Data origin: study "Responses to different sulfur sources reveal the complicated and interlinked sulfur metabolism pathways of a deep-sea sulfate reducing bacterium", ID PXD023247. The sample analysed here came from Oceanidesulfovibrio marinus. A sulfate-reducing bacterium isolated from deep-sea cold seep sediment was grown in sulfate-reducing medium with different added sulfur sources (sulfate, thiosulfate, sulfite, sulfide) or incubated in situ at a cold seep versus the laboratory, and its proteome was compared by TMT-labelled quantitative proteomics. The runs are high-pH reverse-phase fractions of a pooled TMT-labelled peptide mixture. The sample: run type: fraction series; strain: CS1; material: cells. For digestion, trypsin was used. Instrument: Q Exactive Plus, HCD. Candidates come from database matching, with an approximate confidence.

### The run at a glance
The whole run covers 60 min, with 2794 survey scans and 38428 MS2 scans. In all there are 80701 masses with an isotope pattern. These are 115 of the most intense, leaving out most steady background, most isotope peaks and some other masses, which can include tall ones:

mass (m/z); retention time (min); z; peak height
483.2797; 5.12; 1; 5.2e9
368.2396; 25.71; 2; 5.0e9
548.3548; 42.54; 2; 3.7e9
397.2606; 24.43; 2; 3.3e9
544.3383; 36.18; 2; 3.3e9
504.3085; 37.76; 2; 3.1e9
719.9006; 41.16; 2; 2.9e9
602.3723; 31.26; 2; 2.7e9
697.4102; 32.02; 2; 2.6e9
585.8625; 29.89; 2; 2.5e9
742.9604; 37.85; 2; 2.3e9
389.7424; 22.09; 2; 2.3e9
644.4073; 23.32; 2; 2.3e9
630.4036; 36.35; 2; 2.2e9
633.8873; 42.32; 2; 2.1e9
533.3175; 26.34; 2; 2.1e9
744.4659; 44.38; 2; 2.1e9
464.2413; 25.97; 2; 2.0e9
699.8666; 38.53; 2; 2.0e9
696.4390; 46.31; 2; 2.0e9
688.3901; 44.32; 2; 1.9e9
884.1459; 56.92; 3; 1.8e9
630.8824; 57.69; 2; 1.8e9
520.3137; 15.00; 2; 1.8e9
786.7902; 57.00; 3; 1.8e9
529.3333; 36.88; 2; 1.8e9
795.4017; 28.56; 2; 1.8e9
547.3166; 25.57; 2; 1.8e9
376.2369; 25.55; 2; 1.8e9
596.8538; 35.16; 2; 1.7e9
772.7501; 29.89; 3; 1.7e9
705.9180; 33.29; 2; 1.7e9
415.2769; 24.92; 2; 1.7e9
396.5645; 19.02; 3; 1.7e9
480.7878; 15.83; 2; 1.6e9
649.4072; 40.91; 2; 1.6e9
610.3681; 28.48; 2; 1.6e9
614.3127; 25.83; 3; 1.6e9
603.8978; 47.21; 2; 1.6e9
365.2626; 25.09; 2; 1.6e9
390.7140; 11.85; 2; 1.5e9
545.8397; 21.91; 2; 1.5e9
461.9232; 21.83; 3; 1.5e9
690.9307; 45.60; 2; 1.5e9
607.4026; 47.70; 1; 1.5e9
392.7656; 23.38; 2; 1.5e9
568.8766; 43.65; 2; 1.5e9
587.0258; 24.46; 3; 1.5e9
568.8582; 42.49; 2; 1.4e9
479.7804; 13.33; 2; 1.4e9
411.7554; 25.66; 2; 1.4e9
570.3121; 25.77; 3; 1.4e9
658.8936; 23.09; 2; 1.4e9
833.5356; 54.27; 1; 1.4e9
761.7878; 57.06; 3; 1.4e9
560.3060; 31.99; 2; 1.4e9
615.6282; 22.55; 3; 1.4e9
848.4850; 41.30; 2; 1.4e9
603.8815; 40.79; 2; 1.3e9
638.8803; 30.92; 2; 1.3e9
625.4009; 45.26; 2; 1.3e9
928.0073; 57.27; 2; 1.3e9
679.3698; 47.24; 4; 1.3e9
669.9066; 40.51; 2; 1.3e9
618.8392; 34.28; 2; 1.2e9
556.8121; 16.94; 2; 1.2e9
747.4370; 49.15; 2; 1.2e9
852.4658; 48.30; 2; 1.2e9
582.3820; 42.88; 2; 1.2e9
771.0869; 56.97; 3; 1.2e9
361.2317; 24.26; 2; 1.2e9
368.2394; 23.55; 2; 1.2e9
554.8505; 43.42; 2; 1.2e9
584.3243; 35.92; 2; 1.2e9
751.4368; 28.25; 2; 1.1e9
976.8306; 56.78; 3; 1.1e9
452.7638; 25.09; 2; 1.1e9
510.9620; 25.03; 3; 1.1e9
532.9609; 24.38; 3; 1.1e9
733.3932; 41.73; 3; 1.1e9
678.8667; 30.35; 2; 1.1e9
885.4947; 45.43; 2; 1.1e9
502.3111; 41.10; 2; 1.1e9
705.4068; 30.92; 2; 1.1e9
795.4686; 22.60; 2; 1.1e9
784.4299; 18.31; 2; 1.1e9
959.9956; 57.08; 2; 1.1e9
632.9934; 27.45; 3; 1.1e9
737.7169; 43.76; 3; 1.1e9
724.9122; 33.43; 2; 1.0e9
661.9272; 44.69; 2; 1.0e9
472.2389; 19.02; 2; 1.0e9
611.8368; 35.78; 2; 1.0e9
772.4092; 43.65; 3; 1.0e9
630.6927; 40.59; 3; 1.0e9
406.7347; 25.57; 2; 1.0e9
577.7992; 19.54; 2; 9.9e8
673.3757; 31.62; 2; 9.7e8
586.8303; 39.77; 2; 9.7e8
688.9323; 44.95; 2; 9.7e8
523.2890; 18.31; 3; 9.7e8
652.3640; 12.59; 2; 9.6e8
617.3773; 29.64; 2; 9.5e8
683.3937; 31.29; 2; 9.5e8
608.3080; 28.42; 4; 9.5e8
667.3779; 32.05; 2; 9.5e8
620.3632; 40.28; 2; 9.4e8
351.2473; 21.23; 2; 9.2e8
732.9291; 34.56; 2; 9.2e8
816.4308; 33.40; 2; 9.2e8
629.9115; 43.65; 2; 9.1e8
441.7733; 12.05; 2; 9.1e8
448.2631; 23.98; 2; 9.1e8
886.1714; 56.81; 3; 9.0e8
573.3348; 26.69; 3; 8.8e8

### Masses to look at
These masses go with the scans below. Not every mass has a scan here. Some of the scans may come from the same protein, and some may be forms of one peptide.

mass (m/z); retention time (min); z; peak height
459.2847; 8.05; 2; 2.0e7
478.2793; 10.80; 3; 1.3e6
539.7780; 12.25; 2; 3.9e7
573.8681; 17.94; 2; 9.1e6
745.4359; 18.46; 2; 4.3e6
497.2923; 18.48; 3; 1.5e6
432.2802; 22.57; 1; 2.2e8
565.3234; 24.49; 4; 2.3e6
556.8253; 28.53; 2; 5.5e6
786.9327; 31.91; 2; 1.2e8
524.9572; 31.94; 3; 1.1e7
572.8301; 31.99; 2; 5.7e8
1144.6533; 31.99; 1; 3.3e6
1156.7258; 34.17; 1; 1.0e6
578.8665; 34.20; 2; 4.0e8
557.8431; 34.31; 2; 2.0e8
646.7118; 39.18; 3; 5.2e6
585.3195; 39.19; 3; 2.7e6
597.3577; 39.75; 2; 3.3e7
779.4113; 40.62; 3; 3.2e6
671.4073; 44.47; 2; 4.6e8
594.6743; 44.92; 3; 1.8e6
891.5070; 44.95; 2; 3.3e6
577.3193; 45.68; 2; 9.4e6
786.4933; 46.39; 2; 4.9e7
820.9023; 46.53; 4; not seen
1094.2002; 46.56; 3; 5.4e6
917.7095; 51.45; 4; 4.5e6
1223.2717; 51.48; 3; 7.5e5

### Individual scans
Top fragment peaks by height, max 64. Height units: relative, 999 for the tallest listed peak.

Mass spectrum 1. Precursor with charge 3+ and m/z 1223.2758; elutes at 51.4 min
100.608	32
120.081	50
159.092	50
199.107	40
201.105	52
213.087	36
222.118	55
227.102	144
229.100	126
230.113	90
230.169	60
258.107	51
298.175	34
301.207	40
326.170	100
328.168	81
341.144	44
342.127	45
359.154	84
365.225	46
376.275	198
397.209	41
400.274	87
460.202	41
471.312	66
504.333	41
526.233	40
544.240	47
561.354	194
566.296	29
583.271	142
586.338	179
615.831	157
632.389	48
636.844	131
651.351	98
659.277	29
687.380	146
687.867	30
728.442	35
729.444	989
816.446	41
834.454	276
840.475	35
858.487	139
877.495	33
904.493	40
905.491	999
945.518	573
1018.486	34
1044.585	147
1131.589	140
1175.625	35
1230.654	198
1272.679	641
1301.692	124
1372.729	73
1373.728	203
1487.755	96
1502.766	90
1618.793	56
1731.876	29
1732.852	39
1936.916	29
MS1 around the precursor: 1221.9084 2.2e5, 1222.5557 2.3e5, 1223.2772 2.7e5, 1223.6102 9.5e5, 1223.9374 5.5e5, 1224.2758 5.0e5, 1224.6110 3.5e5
Ion assignments:
y1: 376.275
y2: 504.333
y3: 561.354
y4: 632.389
y5: 729.444
y5++: 365.225
y6: 858.487
y7: 945.518
y8: 1044.585
y9: 1175.625
y10: 1272.679
y10++: 636.844
y11: 1373.728
y12: 1502.766
y14: 1731.876
b1: 301.207
b2: 400.274
b3: 471.312
b4: 586.338
b5: 687.380
b6: 834.454
b7: 905.491
b9: 1131.589
b10: 1230.654
b11: 1301.692
b12: 1372.729
b13: 1487.755
b14: 1618.793
b16: 1732.852
b18: 1936.916
y6-H2O: 840.475
b6-H2O: 816.446
a7: 877.495
internal TP: 199.107
internal PM-CO: 201.105
internal PE: 227.102
internal PM: 229.100
internal TQ: 230.113
internal QE: 258.107
internal PEV: 326.170
internal PMV: 328.168
internal TQE-H2O: 341.144
internal TQE: 359.154
internal APEV: 397.209
internal TQET: 460.202
internal PMVSE: 544.240
internal PEVAAD: 583.271
imm(F): 120.081
intact tag: 230.169
Top candidate: [+229.1629]-AVADTFAPEVAADMGGGFTQETPMVSEPAGQK[+229.1629], probability 99%
Source protein: MerR family transcriptional regulator (E8L03_00330, A0ABX6NA40)

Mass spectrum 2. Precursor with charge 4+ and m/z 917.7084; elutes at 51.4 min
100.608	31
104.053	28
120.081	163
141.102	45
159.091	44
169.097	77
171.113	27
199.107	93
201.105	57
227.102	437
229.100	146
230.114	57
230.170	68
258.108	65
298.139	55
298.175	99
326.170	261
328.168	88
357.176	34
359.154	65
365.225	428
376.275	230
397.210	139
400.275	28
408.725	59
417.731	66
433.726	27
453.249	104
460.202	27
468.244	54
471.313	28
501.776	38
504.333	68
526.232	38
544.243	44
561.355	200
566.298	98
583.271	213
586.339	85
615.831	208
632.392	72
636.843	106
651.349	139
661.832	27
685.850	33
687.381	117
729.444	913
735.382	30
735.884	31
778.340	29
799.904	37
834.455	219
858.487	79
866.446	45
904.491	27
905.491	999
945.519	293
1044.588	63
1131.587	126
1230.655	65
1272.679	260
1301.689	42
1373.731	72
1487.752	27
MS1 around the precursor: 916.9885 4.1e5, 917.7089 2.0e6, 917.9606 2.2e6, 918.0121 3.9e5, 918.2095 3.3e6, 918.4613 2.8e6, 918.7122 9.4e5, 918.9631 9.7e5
Same neutral mass as scan 1, in a different charge state and at about the same time. The peaks in common include scan 1's y5, y5++, y6, y7, y8, y10, y10++ and y11.
Ion assignments:
y1: 376.275
y2: 504.333
y3: 561.355
y4: 632.392
y5: 729.444
y5++: 365.225
y6: 858.487
y7: 945.519
y8: 1044.588
y10: 1272.679
y10++: 636.843
y11: 1373.731
y14++: 866.446
b2: 400.275
b3: 471.313
b4: 586.339
b5: 687.381
b6: 834.455
b7: 905.491
b9: 1131.587
b10: 1230.655
b11: 1301.689
b13: 1487.752
internal AP-CO: 141.102
internal AP: 169.097
internal VA: 171.113
internal TP: 199.107
internal PM-CO: 201.105
internal PE: 227.102
internal PM: 229.100
internal TQ: 230.114
internal QE: 258.108
internal APE: 298.139
internal PEV: 326.170
internal PMV: 328.168
internal VAAD: 357.176
internal TQE: 359.154
internal APEV: 397.210
internal TQET: 460.202
internal PEVAA: 468.244
internal PMVSE: 544.243
internal PEVAAD: 583.271
imm(M): 104.053
imm(F): 120.081
intact tag: 230.170
Top candidate: [+229.1629]-AVADTFAPEVAADMGGGFTQETPMVSEPAGQK[+229.1629], probability 99%
Source protein: MerR family transcriptional regulator (E8L03_00330, A0ABX6NA40)

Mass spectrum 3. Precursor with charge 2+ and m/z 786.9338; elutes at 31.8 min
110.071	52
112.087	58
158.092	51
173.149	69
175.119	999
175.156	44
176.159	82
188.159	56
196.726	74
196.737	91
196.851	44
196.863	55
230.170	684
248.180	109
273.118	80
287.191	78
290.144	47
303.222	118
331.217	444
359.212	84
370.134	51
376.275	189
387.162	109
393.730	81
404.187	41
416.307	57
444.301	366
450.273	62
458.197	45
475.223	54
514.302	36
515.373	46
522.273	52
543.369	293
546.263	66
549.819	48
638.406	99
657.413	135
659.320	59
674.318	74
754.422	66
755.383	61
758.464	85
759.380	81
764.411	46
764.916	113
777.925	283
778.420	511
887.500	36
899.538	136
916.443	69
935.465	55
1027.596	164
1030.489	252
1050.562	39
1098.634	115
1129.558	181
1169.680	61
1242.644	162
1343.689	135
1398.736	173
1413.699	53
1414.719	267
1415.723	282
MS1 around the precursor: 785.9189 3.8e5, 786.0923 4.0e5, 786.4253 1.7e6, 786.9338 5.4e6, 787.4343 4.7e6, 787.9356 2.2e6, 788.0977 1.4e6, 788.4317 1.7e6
Ion assignments:
y1: 175.119
y2: 290.144
y3: 404.187
y4: 475.223
y5: 546.263
y6: 674.318
y8: 916.443
y9: 1030.489
y10: 1129.558
y11: 1242.644
b1: 331.217
b2: 444.301
b3: 543.369
b4: 657.413
b6: 899.538
b7: 1027.596
b8: 1098.634
b9: 1169.680
b11: 1398.736
y1-NH3: 158.092
y2-NH3: 273.118
y3-NH3: 387.162
y4-NH3: 458.197
a1: 303.222
a2: 416.307
a3: 515.373
p-H2O++: 777.925
p-NH3++: 778.420
imm(R-NH3): 112.087
intact tag: 230.170
Top candidate: [+229.1629]-TLVNELQAANDR, probability 99%
Source protein: MerR family transcriptional regulator (E8L03_00330, A0ABX6NA40)

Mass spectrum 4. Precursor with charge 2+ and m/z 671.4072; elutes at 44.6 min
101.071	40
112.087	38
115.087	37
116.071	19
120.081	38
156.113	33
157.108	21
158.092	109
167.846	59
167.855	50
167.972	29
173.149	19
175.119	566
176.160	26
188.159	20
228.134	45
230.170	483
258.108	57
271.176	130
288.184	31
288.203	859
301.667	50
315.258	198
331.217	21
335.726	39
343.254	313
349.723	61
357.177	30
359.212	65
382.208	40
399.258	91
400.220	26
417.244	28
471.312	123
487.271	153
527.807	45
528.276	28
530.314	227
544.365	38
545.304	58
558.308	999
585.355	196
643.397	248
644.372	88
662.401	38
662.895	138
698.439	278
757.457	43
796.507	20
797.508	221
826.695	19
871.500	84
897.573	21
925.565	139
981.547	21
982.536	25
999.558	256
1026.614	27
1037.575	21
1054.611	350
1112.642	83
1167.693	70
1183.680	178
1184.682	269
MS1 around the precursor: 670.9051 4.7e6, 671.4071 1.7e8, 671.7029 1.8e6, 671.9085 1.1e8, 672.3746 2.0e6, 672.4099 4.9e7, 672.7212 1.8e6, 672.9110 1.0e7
Ion assignments:
y1: 175.119
y2: 288.203
y3: 417.244
y4: 545.304
y5: 644.372
y6: 757.457
y7: 871.500
y8: 999.558
b1: 343.254
b2: 471.312
b3: 585.355
b4: 698.439
b5: 797.508
b6: 925.565
b7: 1054.611
b8: 1167.693
y1-H2O: 157.108
y1-NH3: 158.092
y2-NH3: 271.176
y3-NH3: 400.220
y4-NH3: 528.276
y8-H2O: 981.547
y8-NH3: 982.536
b7-NH3: 1037.575
a1: 315.258
a6: 897.573
a7: 1026.614
p-H2O++: 662.401
p-NH3++: 662.895
internal NI: 228.134
internal QE: 258.108
internal VQE: 357.177
imm(Q): 101.071
imm(R-NH3): 112.087
intact tag: 230.170
Top candidate: [+229.1629]-IQNIVQELR, probability 99%
Source protein: Transcription termination/antitermination protein NusA (nusA, A0A6P1ZGN3)

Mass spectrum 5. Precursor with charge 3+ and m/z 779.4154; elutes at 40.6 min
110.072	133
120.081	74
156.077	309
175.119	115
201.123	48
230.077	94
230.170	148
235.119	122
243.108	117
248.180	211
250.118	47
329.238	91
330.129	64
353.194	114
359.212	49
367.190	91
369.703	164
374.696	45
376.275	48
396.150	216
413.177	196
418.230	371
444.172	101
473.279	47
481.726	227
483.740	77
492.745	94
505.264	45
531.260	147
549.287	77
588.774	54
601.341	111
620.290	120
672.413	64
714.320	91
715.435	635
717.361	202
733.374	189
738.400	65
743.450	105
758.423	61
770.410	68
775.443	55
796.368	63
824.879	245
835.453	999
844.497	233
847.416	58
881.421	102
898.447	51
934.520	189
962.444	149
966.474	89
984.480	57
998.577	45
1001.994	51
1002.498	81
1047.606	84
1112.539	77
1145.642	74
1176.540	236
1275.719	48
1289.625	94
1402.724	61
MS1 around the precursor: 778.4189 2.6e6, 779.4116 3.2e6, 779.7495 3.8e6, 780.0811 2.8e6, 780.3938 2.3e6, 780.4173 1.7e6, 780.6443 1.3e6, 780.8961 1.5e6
Ion assignments:
y1: 175.119
y4: 473.279
y5: 601.341
y6: 738.400
y6++: 369.703
y7: 835.453
y7++: 418.230
y8: 934.520
y9: 1047.606
y11: 1275.719
b3: 505.264
b4: 620.290
b5: 733.374
b6: 847.416
b7: 962.444
b9: 1176.540
b10: 1289.625
b7-CH4SO: 898.447
b9-CH4SO: 1112.539
internal DVD: 330.129
internal NDVD: 444.172
imm(H): 110.072
intact tag: 230.170
Top candidate: [+229.1629]-AGM[+15.9949]DINDVDLLVPHQANLR, probability 99%
Source protein: Beta-ketoacyl-[acyl-carrier-protein] synthase III (fabH, A0ABX6NDF6)

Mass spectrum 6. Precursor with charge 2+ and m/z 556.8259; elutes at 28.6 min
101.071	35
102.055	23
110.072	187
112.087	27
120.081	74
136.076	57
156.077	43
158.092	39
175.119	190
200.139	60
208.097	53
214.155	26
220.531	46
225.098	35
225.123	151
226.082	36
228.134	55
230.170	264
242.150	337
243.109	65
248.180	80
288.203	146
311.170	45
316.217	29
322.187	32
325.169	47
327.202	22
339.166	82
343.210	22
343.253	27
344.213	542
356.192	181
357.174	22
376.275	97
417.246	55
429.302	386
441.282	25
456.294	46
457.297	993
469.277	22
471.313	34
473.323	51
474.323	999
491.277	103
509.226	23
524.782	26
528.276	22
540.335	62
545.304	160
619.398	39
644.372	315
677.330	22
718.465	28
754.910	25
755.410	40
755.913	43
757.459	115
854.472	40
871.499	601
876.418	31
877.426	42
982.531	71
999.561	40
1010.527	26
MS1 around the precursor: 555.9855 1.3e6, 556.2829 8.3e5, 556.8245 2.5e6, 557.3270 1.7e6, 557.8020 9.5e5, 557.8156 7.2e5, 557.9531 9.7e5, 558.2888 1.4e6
Against scan 4, this peptide measures about 229.16 Da lighter. The peaks in common include scan 4's y1, y2, y3, y4, y5, y6, y7 and y8. Shifted by that mass: scan 4's b2 to 242.150, b3 to 356.192, b4 to 469.277.
Ion assignments:
y1: 175.119
y2: 288.203
y3: 417.246
y4: 545.304
y5: 644.372
y6: 757.459
y7: 871.499
y8: 999.561
b2: 242.150
b3: 356.192
b4: 469.277
y1-NH3: 158.092
y4-NH3: 528.276
y7-NH3: 854.472
y8-NH3: 982.531
y8-H2O++: 491.277
b2-NH3: 225.123
b3-NH3: 339.166
a2: 214.155
a4: 441.282
internal NIV: 327.202
internal VQE: 357.174
imm(Q): 101.071
imm(E): 102.055
imm(R-NH3): 112.087
Top candidate: IQNIVQELR, probability 99%
Source protein: Transcription termination/antitermination protein NusA (nusA, A0A6P1ZGN3)

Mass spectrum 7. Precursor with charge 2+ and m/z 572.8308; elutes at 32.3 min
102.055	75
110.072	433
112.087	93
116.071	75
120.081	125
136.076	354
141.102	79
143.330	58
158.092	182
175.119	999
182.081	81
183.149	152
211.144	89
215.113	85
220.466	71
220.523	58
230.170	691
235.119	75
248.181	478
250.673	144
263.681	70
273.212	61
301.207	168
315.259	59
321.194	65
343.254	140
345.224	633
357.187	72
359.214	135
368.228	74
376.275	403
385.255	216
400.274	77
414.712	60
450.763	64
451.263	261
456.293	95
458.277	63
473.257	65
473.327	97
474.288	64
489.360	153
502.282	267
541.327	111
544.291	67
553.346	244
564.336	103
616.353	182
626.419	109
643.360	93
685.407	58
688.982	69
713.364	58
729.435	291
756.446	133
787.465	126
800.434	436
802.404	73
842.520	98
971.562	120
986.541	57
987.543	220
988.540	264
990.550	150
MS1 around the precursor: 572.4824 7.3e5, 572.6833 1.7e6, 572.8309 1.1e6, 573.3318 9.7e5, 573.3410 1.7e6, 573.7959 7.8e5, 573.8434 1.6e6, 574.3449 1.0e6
Ion assignments:
y1: 175.119
y3: 345.224
y7: 802.404
b1: 343.254
b4: 685.407
b5: 800.434
y1-NH3: 158.092
y2-NH3: 215.113
a1: 315.259
imm(E): 102.055
imm(R-NH3): 112.087
intact tag: 230.170
Top candidate: [+229.1629]-LNVEDLGR, probability 90%
Source protein: Transcription termination/antitermination protein NusA (nusA, A0A6P1ZGN3)

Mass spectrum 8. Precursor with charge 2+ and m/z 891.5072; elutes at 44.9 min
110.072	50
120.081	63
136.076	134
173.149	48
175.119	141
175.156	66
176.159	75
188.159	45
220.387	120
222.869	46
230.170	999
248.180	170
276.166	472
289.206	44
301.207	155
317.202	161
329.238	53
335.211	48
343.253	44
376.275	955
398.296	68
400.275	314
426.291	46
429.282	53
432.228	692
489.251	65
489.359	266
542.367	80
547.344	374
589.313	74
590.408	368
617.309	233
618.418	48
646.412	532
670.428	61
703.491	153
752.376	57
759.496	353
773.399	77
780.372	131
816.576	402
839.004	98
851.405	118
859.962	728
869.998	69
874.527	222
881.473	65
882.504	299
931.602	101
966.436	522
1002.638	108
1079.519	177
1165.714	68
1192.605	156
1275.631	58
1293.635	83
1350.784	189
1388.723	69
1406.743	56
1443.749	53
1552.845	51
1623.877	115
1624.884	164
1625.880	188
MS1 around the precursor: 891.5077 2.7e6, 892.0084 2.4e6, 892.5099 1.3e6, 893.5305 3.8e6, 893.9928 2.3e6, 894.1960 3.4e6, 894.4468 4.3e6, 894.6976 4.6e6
Ion assignments:
y1: 376.275
y2: 489.359
y3: 590.408
y4: 703.491
y5: 816.576
y6: 931.602
y7: 1002.638
y10: 1350.784
b1: 317.202
b2: 432.228
b3: 489.251
b4: 617.309
b5: 780.372
b6: 851.405
b7: 966.436
b8: 1079.519
b9: 1192.605
b11: 1406.743
b10-H2O: 1275.631
b11-H2O: 1388.723
a1: 289.206
a4: 589.313
a5: 752.376
p-H2O++: 882.504
imm(Y): 136.076
intact tag: 230.170
Top candidate: [+229.1629]-SDGQYADLLTIK[+229.1629], probability 99%
Source protein: Beta-ketoacyl-[acyl-carrier-protein] synthase III (fabH, A0ABX6NDF6)

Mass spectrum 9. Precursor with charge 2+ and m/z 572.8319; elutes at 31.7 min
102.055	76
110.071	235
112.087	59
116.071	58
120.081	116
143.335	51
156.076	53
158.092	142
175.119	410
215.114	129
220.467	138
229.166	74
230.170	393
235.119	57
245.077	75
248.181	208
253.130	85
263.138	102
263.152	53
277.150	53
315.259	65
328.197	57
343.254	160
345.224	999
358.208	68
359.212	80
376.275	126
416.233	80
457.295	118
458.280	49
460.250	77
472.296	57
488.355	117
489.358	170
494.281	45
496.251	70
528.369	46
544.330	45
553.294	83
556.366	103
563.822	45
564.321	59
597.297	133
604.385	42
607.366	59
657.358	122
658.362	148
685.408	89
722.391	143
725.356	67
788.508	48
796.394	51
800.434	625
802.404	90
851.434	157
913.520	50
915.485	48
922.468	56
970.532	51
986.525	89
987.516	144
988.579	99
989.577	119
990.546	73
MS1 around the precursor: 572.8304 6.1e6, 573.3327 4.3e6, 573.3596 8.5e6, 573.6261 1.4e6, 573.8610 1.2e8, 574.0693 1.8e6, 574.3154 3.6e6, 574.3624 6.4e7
Same precursor as scan 7. The peaks in common include that scan's b1, b4, b5, y1, y3 and y7.
Ion assignments:
y1: 175.119
y3: 345.224
y4: 460.250
y7: 802.404
b1: 343.254
b2: 457.295
b3: 556.366
b4: 685.408
b5: 800.434
b6: 913.520
b7: 970.532
y1-NH3: 158.092
y2-NH3: 215.114
y3-NH3: 328.197
a1: 315.259
a3: 528.369
p-H2O++: 563.822
p-NH3++: 564.321
internal ED: 245.077
imm(E): 102.055
imm(R-NH3): 112.087
intact tag: 230.170
Top candidate: [+229.1629]-LNVEDLGR, probability 99%
Source protein: Transcription termination/antitermination protein NusA (nusA, A0A6P1ZGN3)

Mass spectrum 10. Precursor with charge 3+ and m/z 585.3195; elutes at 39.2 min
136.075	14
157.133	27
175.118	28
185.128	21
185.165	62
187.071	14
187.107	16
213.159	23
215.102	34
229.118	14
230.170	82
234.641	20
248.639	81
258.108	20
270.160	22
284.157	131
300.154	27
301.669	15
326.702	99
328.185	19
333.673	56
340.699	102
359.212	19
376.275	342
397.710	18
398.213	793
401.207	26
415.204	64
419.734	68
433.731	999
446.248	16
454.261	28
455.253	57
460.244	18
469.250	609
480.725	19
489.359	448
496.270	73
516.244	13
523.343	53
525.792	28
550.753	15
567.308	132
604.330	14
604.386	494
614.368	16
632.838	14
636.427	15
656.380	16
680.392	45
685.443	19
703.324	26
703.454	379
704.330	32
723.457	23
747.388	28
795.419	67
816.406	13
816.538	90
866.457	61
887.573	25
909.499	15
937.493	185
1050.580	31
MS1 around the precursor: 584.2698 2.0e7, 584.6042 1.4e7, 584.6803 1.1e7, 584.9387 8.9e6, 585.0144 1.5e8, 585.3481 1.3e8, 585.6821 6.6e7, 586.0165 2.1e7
Ion assignments:
y1: 376.275
y2: 523.343
y3: 636.427
y4: 723.457
b2: 454.261
b4++: 333.673
b5++: 415.204
b6++: 480.725
b7++: 516.244
b8-H2O++: 550.753
imm(Y): 136.075
intact tag: 230.170
Top candidate: [+229.1629]-SHPDYMASLFK[+229.1629], probability 90%
Source protein: Transcription termination/antitermination protein NusA (nusA, A0A6P1ZGN3)
Probably co-isolated: [+229.1629]-EHAIDAAIVDLK[+229.1629], charge 3, m/z 585.01; its peaks: y2 489.359, b2 496.270, b3 567.308, y3 604.386, b4 680.392, y4 703.454, b5 795.419, y5 816.538, b6 866.457, y6 887.573, b7 937.493, b8 1050.580

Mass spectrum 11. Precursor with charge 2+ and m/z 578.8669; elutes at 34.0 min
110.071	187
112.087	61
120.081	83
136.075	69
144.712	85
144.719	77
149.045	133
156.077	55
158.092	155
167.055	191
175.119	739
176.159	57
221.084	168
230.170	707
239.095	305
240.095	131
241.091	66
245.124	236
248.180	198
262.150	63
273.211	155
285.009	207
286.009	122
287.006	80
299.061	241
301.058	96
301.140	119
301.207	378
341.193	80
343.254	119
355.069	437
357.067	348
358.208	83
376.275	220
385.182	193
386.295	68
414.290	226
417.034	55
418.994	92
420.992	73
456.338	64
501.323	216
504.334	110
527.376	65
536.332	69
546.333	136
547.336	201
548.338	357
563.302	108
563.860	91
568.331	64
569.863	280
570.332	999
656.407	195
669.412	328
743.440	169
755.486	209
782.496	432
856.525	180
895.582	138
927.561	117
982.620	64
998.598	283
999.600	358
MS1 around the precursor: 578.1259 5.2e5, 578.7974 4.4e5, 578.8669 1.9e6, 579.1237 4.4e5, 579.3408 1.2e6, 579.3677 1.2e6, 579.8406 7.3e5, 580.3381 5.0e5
Ion assignments:
y1: 175.119
y2: 262.150
y6: 656.407
y7: 743.440
y8: 856.525
b1: 301.207
b2: 414.290
b3: 501.323
b5: 669.412
b6: 782.496
b7: 895.582
b8: 982.620
y1-NH3: 158.092
y2-NH3: 245.124
y3-NH3: 358.208
a1: 273.211
a2: 386.295
p-H2O++: 569.863
imm(R-NH3): 112.087
intact tag: 230.170
Top candidate: [+229.1629]-ALSPALISR, probability 99%
Source protein: Transcription termination/antitermination protein NusA (nusA, A0A6P1ZGN3)

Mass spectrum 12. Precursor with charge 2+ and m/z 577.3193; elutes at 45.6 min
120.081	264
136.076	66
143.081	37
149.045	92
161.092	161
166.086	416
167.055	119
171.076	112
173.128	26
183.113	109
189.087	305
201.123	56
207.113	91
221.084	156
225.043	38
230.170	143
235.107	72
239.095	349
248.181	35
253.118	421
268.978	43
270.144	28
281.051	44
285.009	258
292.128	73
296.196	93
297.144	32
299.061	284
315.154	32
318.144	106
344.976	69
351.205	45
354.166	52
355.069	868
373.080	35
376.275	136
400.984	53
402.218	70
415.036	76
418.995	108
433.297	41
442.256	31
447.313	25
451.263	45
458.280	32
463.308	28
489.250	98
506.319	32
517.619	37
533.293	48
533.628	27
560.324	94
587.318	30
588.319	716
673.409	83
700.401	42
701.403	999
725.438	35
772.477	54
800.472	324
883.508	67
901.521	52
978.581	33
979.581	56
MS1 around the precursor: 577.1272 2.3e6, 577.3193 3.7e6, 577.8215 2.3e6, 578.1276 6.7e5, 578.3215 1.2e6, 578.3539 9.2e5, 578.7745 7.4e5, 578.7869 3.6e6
Ion assignments:
y1: 166.086
y2: 253.118
y3: 354.166
b2: 402.218
b3: 489.250
b4: 588.319
b5: 701.403
b6: 800.472
b7: 901.521
y2-H2O: 235.107
b7-H2O: 883.508
a4: 560.324
a5: 673.409
a6: 772.477
internal TS-CO: 161.092
internal TS-H2O: 171.076
internal VT-CO: 173.128
internal VT-H2O: 183.113
internal TS: 189.087
internal VT: 201.123
imm(F): 120.081
intact tag: 230.170
Top candidate: [+229.1629]-GDSVLVTSF, probability 99%
Source protein: Beta-ketoacyl-[acyl-carrier-protein] synthase III (fabH, A0ABX6NDF6)

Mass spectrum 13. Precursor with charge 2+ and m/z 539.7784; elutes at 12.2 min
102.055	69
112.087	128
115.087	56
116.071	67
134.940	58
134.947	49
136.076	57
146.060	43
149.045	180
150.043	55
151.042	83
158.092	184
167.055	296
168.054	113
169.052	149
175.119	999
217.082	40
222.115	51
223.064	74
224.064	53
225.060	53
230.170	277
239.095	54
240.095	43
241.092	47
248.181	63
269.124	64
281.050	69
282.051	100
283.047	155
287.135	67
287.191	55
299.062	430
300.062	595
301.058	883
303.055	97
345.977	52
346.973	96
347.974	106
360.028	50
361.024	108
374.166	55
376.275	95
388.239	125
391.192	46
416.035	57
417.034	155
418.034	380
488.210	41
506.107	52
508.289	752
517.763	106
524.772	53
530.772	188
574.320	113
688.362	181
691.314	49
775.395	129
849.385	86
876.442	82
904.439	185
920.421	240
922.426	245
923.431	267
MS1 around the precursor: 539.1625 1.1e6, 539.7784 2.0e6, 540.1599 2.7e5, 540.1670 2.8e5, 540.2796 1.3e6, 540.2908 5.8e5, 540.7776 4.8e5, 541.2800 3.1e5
Ion assignments:
y1: 175.119
y3: 391.192
y5: 691.314
b1: 287.191
b2: 388.239
b3: 574.320
b4: 688.362
b5: 775.395
b6: 904.439
y1-NH3: 158.092
y2-NH3: 287.135
y3-NH3: 374.166
y4-NH3: 488.210
a6: 876.442
p-H2O++: 530.772
imm(E): 102.055
imm(R-NH3): 112.087
intact tag: 230.170
Top candidate: [+229.1629]-GTWNSER, probability 99%
Source protein: MerR family transcriptional regulator (E8L03_00330, A0ABX6NA40)

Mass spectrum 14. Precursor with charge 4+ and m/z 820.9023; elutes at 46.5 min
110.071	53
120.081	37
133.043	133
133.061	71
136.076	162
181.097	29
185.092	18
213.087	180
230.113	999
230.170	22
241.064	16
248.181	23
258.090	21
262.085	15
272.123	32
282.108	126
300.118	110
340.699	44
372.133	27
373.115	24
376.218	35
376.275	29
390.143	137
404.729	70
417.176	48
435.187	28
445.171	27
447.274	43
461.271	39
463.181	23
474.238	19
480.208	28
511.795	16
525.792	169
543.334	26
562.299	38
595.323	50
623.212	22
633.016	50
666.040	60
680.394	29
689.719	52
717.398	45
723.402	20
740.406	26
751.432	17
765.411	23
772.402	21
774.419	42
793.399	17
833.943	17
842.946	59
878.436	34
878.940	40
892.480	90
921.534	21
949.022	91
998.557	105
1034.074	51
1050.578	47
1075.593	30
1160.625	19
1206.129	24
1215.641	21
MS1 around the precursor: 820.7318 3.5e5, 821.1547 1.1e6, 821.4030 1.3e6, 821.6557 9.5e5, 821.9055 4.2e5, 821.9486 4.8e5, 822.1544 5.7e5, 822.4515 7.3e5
Ion assignments:
y1: 133.061
y2: 230.113
y3: 390.143
b3: 543.334
b4: 680.394
b4++: 340.699
b5: 751.432
b5++: 376.218
b6++: 404.729
b7: 921.534
b7++: 461.271
b8: 1050.578
b8++: 525.792
b13++: 774.419
b14++: 842.946
b14+++: 562.299
b15++: 892.480
b15+++: 595.323
b16++: 949.022
b16+++: 633.016
b17++: 998.557
b17+++: 666.040
b18++: 1034.074
b18+++: 689.719
b19+++: 723.402
y2-NH3: 213.087
y3-H2O: 372.133
y3-NH3: 373.115
y5-NH3: 623.212
b13-H2O++: 765.411
b14-H2O++: 833.943
b19-H2O++: 1075.593
b21-H2O++: 1206.129
internal C[+57.0215]P: 258.090
internal TC[+57.0215]: 262.085
internal PDS-H2O: 282.108
internal PDS: 300.118
internal PDSY: 463.181
imm(H): 110.071
imm(C(cam)): 133.043
imm(Y): 136.076
intact tag: 230.170
Top candidate: [+229.1629]-ALEHAGIEPGELTHVLVATC[+57.0215]TPDSYC[+57.0215]PN, probability 99%
Source protein: Beta-ketoacyl-[acyl-carrier-protein] synthase III (fabH, A0ABX6NDF6)

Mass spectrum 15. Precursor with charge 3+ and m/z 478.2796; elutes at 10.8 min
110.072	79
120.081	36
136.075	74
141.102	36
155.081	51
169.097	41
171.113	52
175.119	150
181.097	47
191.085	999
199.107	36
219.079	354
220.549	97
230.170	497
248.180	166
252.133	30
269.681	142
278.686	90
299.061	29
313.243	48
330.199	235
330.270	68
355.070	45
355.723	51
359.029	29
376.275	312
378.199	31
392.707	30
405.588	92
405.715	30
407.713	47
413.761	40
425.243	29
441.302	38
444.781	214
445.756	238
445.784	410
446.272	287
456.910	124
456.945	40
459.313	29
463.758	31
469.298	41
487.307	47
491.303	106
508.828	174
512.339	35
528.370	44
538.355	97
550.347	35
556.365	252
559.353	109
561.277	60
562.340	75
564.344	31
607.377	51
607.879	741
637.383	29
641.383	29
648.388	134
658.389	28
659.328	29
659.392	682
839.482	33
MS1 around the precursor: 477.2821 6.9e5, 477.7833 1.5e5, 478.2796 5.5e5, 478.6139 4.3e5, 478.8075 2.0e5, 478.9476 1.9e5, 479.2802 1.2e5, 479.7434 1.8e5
Ion assignments:
y1: 376.275
y2: 491.303
y3: 562.340
y4: 659.392
y4++: 330.199
y5++: 508.828
y6++: 559.353
y7++: 607.879
y7+++: 405.588
b2: 219.079
y4-H2O: 641.383
y6-H2O++: 550.347
b2-CH4SO: 155.081
b3-CH4SO: 252.133
a2: 191.085
p-CH4SO+++: 456.945
internal AP-CO: 141.102
internal AP: 169.097
internal PT-CO: 171.113
internal PT-H2O: 181.097
internal PT: 199.107
internal TK[+229.1629]-H2O: 441.302
internal TK[+229.1629]: 459.313
internal PTK[+229.1629]-H2O: 538.355
internal PTK[+229.1629]: 556.365
internal PTK[+229.1629]PAD: 839.482
intact tag: 230.170
Top candidate: M[+15.9949]APTK[+229.1629]PADK[+229.1629], probability 99%
Source protein: MerR family transcriptional regulator (E8L03_00330, A0ABX6NA40)

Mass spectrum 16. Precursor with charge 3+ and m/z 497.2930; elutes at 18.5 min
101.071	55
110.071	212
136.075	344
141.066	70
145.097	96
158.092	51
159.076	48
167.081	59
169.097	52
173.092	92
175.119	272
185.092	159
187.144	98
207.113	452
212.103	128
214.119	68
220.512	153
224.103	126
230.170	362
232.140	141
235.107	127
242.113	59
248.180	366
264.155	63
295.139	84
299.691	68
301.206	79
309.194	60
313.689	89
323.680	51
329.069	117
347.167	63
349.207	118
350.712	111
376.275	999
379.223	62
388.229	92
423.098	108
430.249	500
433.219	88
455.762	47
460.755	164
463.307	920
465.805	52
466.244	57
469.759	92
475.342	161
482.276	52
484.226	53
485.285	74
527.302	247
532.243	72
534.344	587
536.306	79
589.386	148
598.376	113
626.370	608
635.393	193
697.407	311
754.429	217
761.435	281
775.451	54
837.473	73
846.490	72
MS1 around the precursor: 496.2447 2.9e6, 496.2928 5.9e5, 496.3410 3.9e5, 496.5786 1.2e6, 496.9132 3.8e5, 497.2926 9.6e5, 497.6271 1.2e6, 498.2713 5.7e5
Ion assignments:
y1: 376.275
y2: 463.307
y3: 534.344
y4: 635.393
b1: 301.206
b2: 430.249
b3: 527.302
b4: 626.370
b5: 697.407
b6: 754.429
y4-H2O++: 309.194
y6-H2O: 775.451
y6-H2O++: 388.229
y7-H2O: 846.490
b7-H2O: 837.473
a4: 598.376
internal GT-H2O: 141.066
internal TA-CO: 145.097
internal GT: 159.076
internal TA: 173.092
intact tag: 230.170
Top candidate: [+229.1629]-AEPVAGTTASK[+229.1629], probability 99%
Source protein: MerR family transcriptional regulator (E8L03_00330, A0ABX6NA40)

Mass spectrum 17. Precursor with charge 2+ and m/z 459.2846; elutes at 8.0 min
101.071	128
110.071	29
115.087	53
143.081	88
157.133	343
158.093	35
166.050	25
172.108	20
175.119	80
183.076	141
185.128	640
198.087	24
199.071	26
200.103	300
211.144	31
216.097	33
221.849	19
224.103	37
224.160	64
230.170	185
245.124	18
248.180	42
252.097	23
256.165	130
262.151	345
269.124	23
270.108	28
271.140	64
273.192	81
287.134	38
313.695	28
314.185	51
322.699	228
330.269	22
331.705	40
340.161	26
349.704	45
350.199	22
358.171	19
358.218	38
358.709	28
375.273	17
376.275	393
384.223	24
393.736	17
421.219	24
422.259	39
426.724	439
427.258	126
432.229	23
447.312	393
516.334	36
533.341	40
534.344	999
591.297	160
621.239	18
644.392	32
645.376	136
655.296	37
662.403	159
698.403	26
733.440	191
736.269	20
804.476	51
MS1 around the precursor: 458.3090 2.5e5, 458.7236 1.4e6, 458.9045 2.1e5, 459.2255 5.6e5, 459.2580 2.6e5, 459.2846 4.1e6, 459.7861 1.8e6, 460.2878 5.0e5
Ion assignments:
y1: 376.275
y2: 447.312
y3: 534.344
y4: 662.403
y4++: 331.705
y5: 733.440
y6: 804.476
b2: 185.128
b3: 256.165
b4: 384.223
y3-H2O: 516.334
y4-H2O: 644.392
y4-NH3: 645.376
y4-H2O++: 322.699
y5-H2O++: 358.218
y5-NH3++: 358.709
y6-H2O++: 393.736
a2: 157.133
internal AA-CO: 115.087
internal AA: 143.081
internal AQ-CO: 172.108
internal QS-H2O: 198.087
internal AQ: 200.103
internal QS: 216.097
internal AQS-H2O: 269.124
internal AAQ: 271.140
internal AQS: 287.134
internal AAQS: 358.171
imm(Q): 101.071
intact tag: 230.170
Top candidate: IAAQSAK[+229.1629], probability 99%
Source protein: Transcription termination/antitermination protein NusA (nusA, A0A6P1ZGN3)

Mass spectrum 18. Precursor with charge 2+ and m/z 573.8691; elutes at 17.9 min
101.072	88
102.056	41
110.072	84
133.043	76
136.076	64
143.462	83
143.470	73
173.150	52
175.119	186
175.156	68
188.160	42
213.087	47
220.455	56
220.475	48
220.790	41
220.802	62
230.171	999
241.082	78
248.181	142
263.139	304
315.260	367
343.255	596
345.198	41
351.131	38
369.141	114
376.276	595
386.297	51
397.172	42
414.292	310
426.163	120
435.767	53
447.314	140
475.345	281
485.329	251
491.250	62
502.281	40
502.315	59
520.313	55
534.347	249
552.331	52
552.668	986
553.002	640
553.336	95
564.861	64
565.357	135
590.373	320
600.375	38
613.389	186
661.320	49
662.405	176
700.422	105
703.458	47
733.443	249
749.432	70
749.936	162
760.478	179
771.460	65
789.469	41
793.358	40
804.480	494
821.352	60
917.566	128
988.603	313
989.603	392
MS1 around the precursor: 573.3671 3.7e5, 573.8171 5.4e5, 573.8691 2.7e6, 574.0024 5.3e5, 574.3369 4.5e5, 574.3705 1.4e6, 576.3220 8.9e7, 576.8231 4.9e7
Compared with scan 17, this peptide measures about 229.17 Da heavier. Recurring here: that scan's y1, y2, y3, y4, y5 and y6. Shifted by that mass: that scan's b2 to 414.292, b3 to 485.329, b4 to 613.389.
Ion assignments:
y1: 376.276
y2: 447.314
y3: 534.347
y4: 662.405
y5: 733.443
y6: 804.480
b1: 343.255
b2: 414.292
b3: 485.329
b4: 613.389
b5: 700.422
b6: 771.460
a1: 315.260
a2: 386.297
p-H2O++: 564.861
p-NH3++: 565.357
imm(Q): 101.072
intact tag: 230.171
Top candidate: [+229.1629]-IAAQSAK[+229.1629], probability 99%
Source protein: Transcription termination/antitermination protein NusA (nusA, A0A6P1ZGN3)

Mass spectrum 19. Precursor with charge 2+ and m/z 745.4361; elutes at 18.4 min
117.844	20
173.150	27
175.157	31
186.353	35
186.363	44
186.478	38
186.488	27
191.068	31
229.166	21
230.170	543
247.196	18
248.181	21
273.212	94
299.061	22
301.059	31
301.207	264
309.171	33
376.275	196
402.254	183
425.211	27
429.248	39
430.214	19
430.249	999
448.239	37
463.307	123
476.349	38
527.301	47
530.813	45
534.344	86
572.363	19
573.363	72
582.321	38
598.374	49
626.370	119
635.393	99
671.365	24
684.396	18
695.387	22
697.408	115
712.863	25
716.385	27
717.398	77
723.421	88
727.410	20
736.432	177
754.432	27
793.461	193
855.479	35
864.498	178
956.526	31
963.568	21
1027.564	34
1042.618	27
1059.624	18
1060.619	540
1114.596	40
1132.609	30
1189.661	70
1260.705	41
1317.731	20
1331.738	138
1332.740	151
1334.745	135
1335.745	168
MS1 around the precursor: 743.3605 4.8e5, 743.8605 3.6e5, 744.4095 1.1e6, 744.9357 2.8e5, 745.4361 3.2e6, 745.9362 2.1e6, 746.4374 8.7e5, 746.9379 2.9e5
The same neutral mass as scan 16, at another charge and at about the same time. The peaks in common include scan 16's b3, b4, b5, b6, y1, y2, y3 and y4.
Ion assignments:
y1: 376.275
y2: 463.307
y3: 534.344
y4: 635.393
y5: 736.432
y6: 793.461
y7: 864.498
y8: 963.568
y9: 1060.619
y9++: 530.813
y10: 1189.661
b1: 301.207
b2: 430.249
b3: 527.301
b4: 626.370
b5: 697.408
b6: 754.432
b7: 855.479
b8: 956.526
b9: 1027.564
b10: 1114.596
y9-H2O: 1042.618
a1: 273.212
a2: 402.254
a4: 598.374
intact tag: 230.170
Top candidate: [+229.1629]-AEPVAGTTASK[+229.1629], probability 99%
Source protein: MerR family transcriptional regulator (E8L03_00330, A0ABX6NA40)

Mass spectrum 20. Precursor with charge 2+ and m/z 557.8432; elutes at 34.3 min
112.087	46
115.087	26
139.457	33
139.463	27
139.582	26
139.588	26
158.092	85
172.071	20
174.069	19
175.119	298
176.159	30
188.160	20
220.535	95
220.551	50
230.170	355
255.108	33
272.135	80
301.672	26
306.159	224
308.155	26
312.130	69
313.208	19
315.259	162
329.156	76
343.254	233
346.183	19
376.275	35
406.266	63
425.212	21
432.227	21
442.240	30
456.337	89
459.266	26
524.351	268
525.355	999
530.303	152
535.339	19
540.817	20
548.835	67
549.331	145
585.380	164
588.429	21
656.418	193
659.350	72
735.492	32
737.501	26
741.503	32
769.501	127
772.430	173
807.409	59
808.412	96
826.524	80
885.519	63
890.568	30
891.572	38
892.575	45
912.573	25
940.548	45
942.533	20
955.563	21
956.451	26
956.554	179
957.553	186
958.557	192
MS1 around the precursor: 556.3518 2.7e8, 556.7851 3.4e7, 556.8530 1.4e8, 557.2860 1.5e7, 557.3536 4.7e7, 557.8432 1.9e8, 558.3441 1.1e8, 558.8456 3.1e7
Ion assignments:
y1: 175.119
y3: 346.183
y4: 459.266
y5: 530.303
y6: 659.350
y7: 772.430
b1: 343.254
b2: 456.337
b3: 585.380
b4: 656.418
b5: 769.501
b6: 826.524
y1-NH3: 158.092
y2-NH3: 272.135
y3-NH3: 329.156
y4-NH3: 442.240
a1: 315.259
a5: 741.503
p-H2O++: 548.835
p-NH3++: 549.331
imm(R-NH3): 112.087
intact tag: 230.170
Top candidate: [+229.1629]-IIEALGNR, probability 99%
Source protein: Beta-ketoacyl-[acyl-carrier-protein] synthase III (fabH, A0ABX6NDF6)

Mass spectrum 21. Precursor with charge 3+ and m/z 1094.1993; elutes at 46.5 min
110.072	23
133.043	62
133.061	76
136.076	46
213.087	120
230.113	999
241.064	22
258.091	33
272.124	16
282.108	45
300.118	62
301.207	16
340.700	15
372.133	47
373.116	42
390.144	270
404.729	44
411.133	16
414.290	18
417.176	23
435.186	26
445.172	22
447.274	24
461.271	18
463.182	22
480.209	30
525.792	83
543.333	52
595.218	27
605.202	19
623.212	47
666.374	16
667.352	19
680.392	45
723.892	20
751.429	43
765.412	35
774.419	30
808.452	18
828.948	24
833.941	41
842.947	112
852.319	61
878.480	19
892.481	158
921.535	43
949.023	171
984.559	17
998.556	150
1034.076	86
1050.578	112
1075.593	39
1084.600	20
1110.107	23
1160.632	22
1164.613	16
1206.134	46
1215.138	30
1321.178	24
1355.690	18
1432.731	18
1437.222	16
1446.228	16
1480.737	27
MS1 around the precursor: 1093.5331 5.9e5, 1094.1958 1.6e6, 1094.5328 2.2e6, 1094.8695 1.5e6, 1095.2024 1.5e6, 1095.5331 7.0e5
Same neutral mass as scan 14, at another charge and at about the same time. The peaks in common include scan 14's b14++, b15++, b16++, b17++, b18++, y1, y2 and y3.
Ion assignments:
y1: 133.061
y2: 230.113
y3: 390.144
y7: 852.319
b1: 301.207
b2: 414.290
b3: 543.333
b4: 680.392
b4++: 340.700
b5: 751.429
b6: 808.452
b6++: 404.729
b7: 921.535
b7++: 461.271
b8: 1050.578
b8++: 525.792
b11++: 667.352
b12++: 723.892
b13++: 774.419
b14++: 842.947
b15++: 892.481
b16++: 949.023
b17++: 998.556
b18++: 1034.076
b19++: 1084.600
b20++: 1164.613
b21++: 1215.138
b23++: 1321.178
b25++: 1446.228
y2-NH3: 213.087
y3-H2O: 372.133
y3-NH3: 373.116
y5-NH3: 623.212
b13-H2O++: 765.412
b14-H2O++: 833.941
b19-H2O++: 1075.593
b21-H2O++: 1206.134
b24-H2O++: 1355.690
b25-H2O++: 1437.222
internal C[+57.0215]P: 258.091
internal PDS-H2O: 282.108
internal PDS: 300.118
internal SYC[+57.0215]: 411.133
internal PDSY: 463.182
imm(H): 110.072
imm(C(cam)): 133.043
imm(Y): 136.076
Top candidate: [+229.1629]-ALEHAGIEPGELTHVLVATC[+57.0215]TPDSYC[+57.0215]PN, probability 99%
Source protein: Beta-ketoacyl-[acyl-carrier-protein] synthase III (fabH, A0ABX6NDF6)

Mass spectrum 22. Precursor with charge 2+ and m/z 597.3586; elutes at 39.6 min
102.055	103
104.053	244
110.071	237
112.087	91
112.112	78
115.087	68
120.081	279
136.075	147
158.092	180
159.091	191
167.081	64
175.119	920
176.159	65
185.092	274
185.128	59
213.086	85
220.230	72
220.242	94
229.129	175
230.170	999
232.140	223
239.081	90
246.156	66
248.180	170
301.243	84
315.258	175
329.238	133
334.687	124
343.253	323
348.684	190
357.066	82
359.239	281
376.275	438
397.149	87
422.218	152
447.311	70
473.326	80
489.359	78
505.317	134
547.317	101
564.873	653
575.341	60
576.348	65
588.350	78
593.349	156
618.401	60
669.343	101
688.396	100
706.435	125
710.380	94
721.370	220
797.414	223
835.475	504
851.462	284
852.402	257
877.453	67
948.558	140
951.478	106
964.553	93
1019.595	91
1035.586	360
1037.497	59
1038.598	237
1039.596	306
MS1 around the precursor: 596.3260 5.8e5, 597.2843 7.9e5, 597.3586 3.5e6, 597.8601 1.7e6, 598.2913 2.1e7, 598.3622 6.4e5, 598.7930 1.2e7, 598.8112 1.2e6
Ion assignments:
y1: 175.119
y2: 246.156
y3: 359.239
y6: 688.396
y7: 851.462
b1: 343.253
b3: 593.349
b4: 706.435
b5: 835.475
b6: 948.558
b7: 1019.595
y1-NH3: 158.092
y2-NH3: 229.129
b3-H2O: 575.341
a1: 315.258
p-H2O++: 588.350
imm(E): 102.055
imm(R-NH3): 112.087
imm(Y): 136.075
intact tag: 230.170
Top candidate: [+229.1629]-LYSLEIAR, probability 99%
Source protein: Beta-ketoacyl-[acyl-carrier-protein] synthase III (fabH, A0ABX6NDF6)

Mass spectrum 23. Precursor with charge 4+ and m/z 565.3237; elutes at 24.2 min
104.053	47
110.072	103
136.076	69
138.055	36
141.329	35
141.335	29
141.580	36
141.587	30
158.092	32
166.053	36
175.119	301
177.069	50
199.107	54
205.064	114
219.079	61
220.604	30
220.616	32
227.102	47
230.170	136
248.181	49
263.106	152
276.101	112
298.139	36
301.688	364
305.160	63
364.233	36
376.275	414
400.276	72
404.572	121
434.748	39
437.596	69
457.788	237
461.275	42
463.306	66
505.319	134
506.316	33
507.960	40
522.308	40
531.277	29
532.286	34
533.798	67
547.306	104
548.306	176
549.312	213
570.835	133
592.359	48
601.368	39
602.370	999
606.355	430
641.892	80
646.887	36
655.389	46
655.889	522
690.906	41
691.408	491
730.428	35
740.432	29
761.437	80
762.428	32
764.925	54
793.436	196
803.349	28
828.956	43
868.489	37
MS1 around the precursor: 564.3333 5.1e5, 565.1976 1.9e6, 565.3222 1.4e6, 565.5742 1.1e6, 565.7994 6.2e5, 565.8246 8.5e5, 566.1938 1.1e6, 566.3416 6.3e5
Ion assignments:
y1: 376.275
y2: 505.319
y3: 602.370
y3++: 301.688
y5: 730.428
b4++: 457.788
b5++: 506.316
b6++: 570.835
b7++: 606.355
b8++: 655.889
b9++: 691.408
b10++: 764.925
b11++: 793.436
b12++: 828.956
b8-H2O++: 646.887
internal M[+15.9949]G-CO: 177.069
internal TP: 199.107
internal M[+15.9949]G: 205.064
internal AM[+15.9949]: 219.079
internal PE: 227.102
internal AM[+15.9949]G: 276.101
internal PEA: 298.139
imm(M): 104.053
intact tag: 230.170
Top candidate: [+229.1629]-ETPK[+229.1629]PEAVAM[+15.9949]GAPEK[+229.1629], probability 99%
Source protein: MerR family transcriptional regulator (E8L03_00330, A0ABX6NA40)

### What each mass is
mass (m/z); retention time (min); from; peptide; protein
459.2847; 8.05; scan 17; IAAQSAK[+229.1629]; nusA
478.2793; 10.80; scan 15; M[+15.9949]APTK[+229.1629]PADK[+229.1629]; MerR family transcriptional regulator (A0ABX6NA40)
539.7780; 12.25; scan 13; [+229.1629]-GTWNSER; MerR family transcriptional regulator (A0ABX6NA40)
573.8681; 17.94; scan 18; [+229.1629]-IAAQSAK[+229.1629]; nusA
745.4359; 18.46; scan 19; [+229.1629]-AEPVAGTTASK[+229.1629]; MerR family transcriptional regulator (A0ABX6NA40)
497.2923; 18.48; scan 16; [+229.1629]-AEPVAGTTASK[+229.1629]; MerR family transcriptional regulator (A0ABX6NA40)
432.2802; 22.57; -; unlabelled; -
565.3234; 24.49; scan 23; [+229.1629]-ETPK[+229.1629]PEAVAM[+15.9949]GAPEK[+229.1629]; MerR family transcriptional regulator (A0ABX6NA40)
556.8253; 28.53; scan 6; IQNIVQELR; nusA
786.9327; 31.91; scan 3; [+229.1629]-TLVNELQAANDR; MerR family transcriptional regulator (A0ABX6NA40)
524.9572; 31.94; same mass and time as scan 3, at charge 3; [+229.1629]-TLVNELQAANDR; MerR family transcriptional regulator (A0ABX6NA40)
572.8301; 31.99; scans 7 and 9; [+229.1629]-LNVEDLGR; nusA
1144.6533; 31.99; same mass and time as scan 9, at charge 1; [+229.1629]-LNVEDLGR; nusA
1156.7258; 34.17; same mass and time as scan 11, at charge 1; [+229.1629]-ALSPALISR; nusA
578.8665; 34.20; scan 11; [+229.1629]-ALSPALISR; nusA
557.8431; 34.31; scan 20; [+229.1629]-IIEALGNR; fabH
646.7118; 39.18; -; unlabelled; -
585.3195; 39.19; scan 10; [+229.1629]-SHPDYMASLFK[+229.1629]; nusA
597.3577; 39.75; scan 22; [+229.1629]-LYSLEIAR; fabH
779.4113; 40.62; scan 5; [+229.1629]-AGM[+15.9949]DINDVDLLVPHQANLR; fabH
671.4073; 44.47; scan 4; [+229.1629]-IQNIVQELR; nusA
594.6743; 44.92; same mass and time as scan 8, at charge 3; [+229.1629]-SDGQYADLLTIK[+229.1629]; fabH
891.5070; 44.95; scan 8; [+229.1629]-SDGQYADLLTIK[+229.1629]; fabH
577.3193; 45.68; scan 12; [+229.1629]-GDSVLVTSF; fabH
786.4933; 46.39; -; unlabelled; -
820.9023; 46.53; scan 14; [+229.1629]-ALEHAGIEPGELTHVLVATC[+57.0215]TPDSYC[+57.0215]PN; fabH
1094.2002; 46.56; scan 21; [+229.1629]-ALEHAGIEPGELTHVLVATC[+57.0215]TPDSYC[+57.0215]PN; fabH
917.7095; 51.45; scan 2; [+229.1629]-AVADTFAPEVAADMGGGFTQETPMVSEPAGQK[+229.1629]; MerR family transcriptional regulator (A0ABX6NA40)
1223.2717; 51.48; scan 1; [+229.1629]-AVADTFAPEVAADMGGGFTQETPMVSEPAGQK[+229.1629]; MerR family transcriptional regulator (A0ABX6NA40)

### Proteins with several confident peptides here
- Scans 1, 2, 3, 13, 15, 16, 19 and 23: 6 peptides of MerR family transcriptional regulator (E8L03_00330, A0ABX6NA40). These scans cover residues 109-120, 226-257, 295-303, 349-359, 775-789 and 1184-1190 of its 1225 residues.
- Scans 4, 6, 7, 9, 10, 11, 17 and 18: 5 peptides of Transcription termination/antitermination protein NusA (nusA, A0A6P1ZGN3). These scans cover residues 97-111, 199-209, 258-266 and 286-294 of its 459 residues.
- Scans 5, 8, 12, 14, 20, 21 and 22: 6 peptides of Beta-ketoacyl-[acyl-carrier-protein] synthase III (fabH, A0ABX6NDF6). These scans cover residues 66-93, 120-127, 189-200, 246-272 and 311-319 of its 332 residues.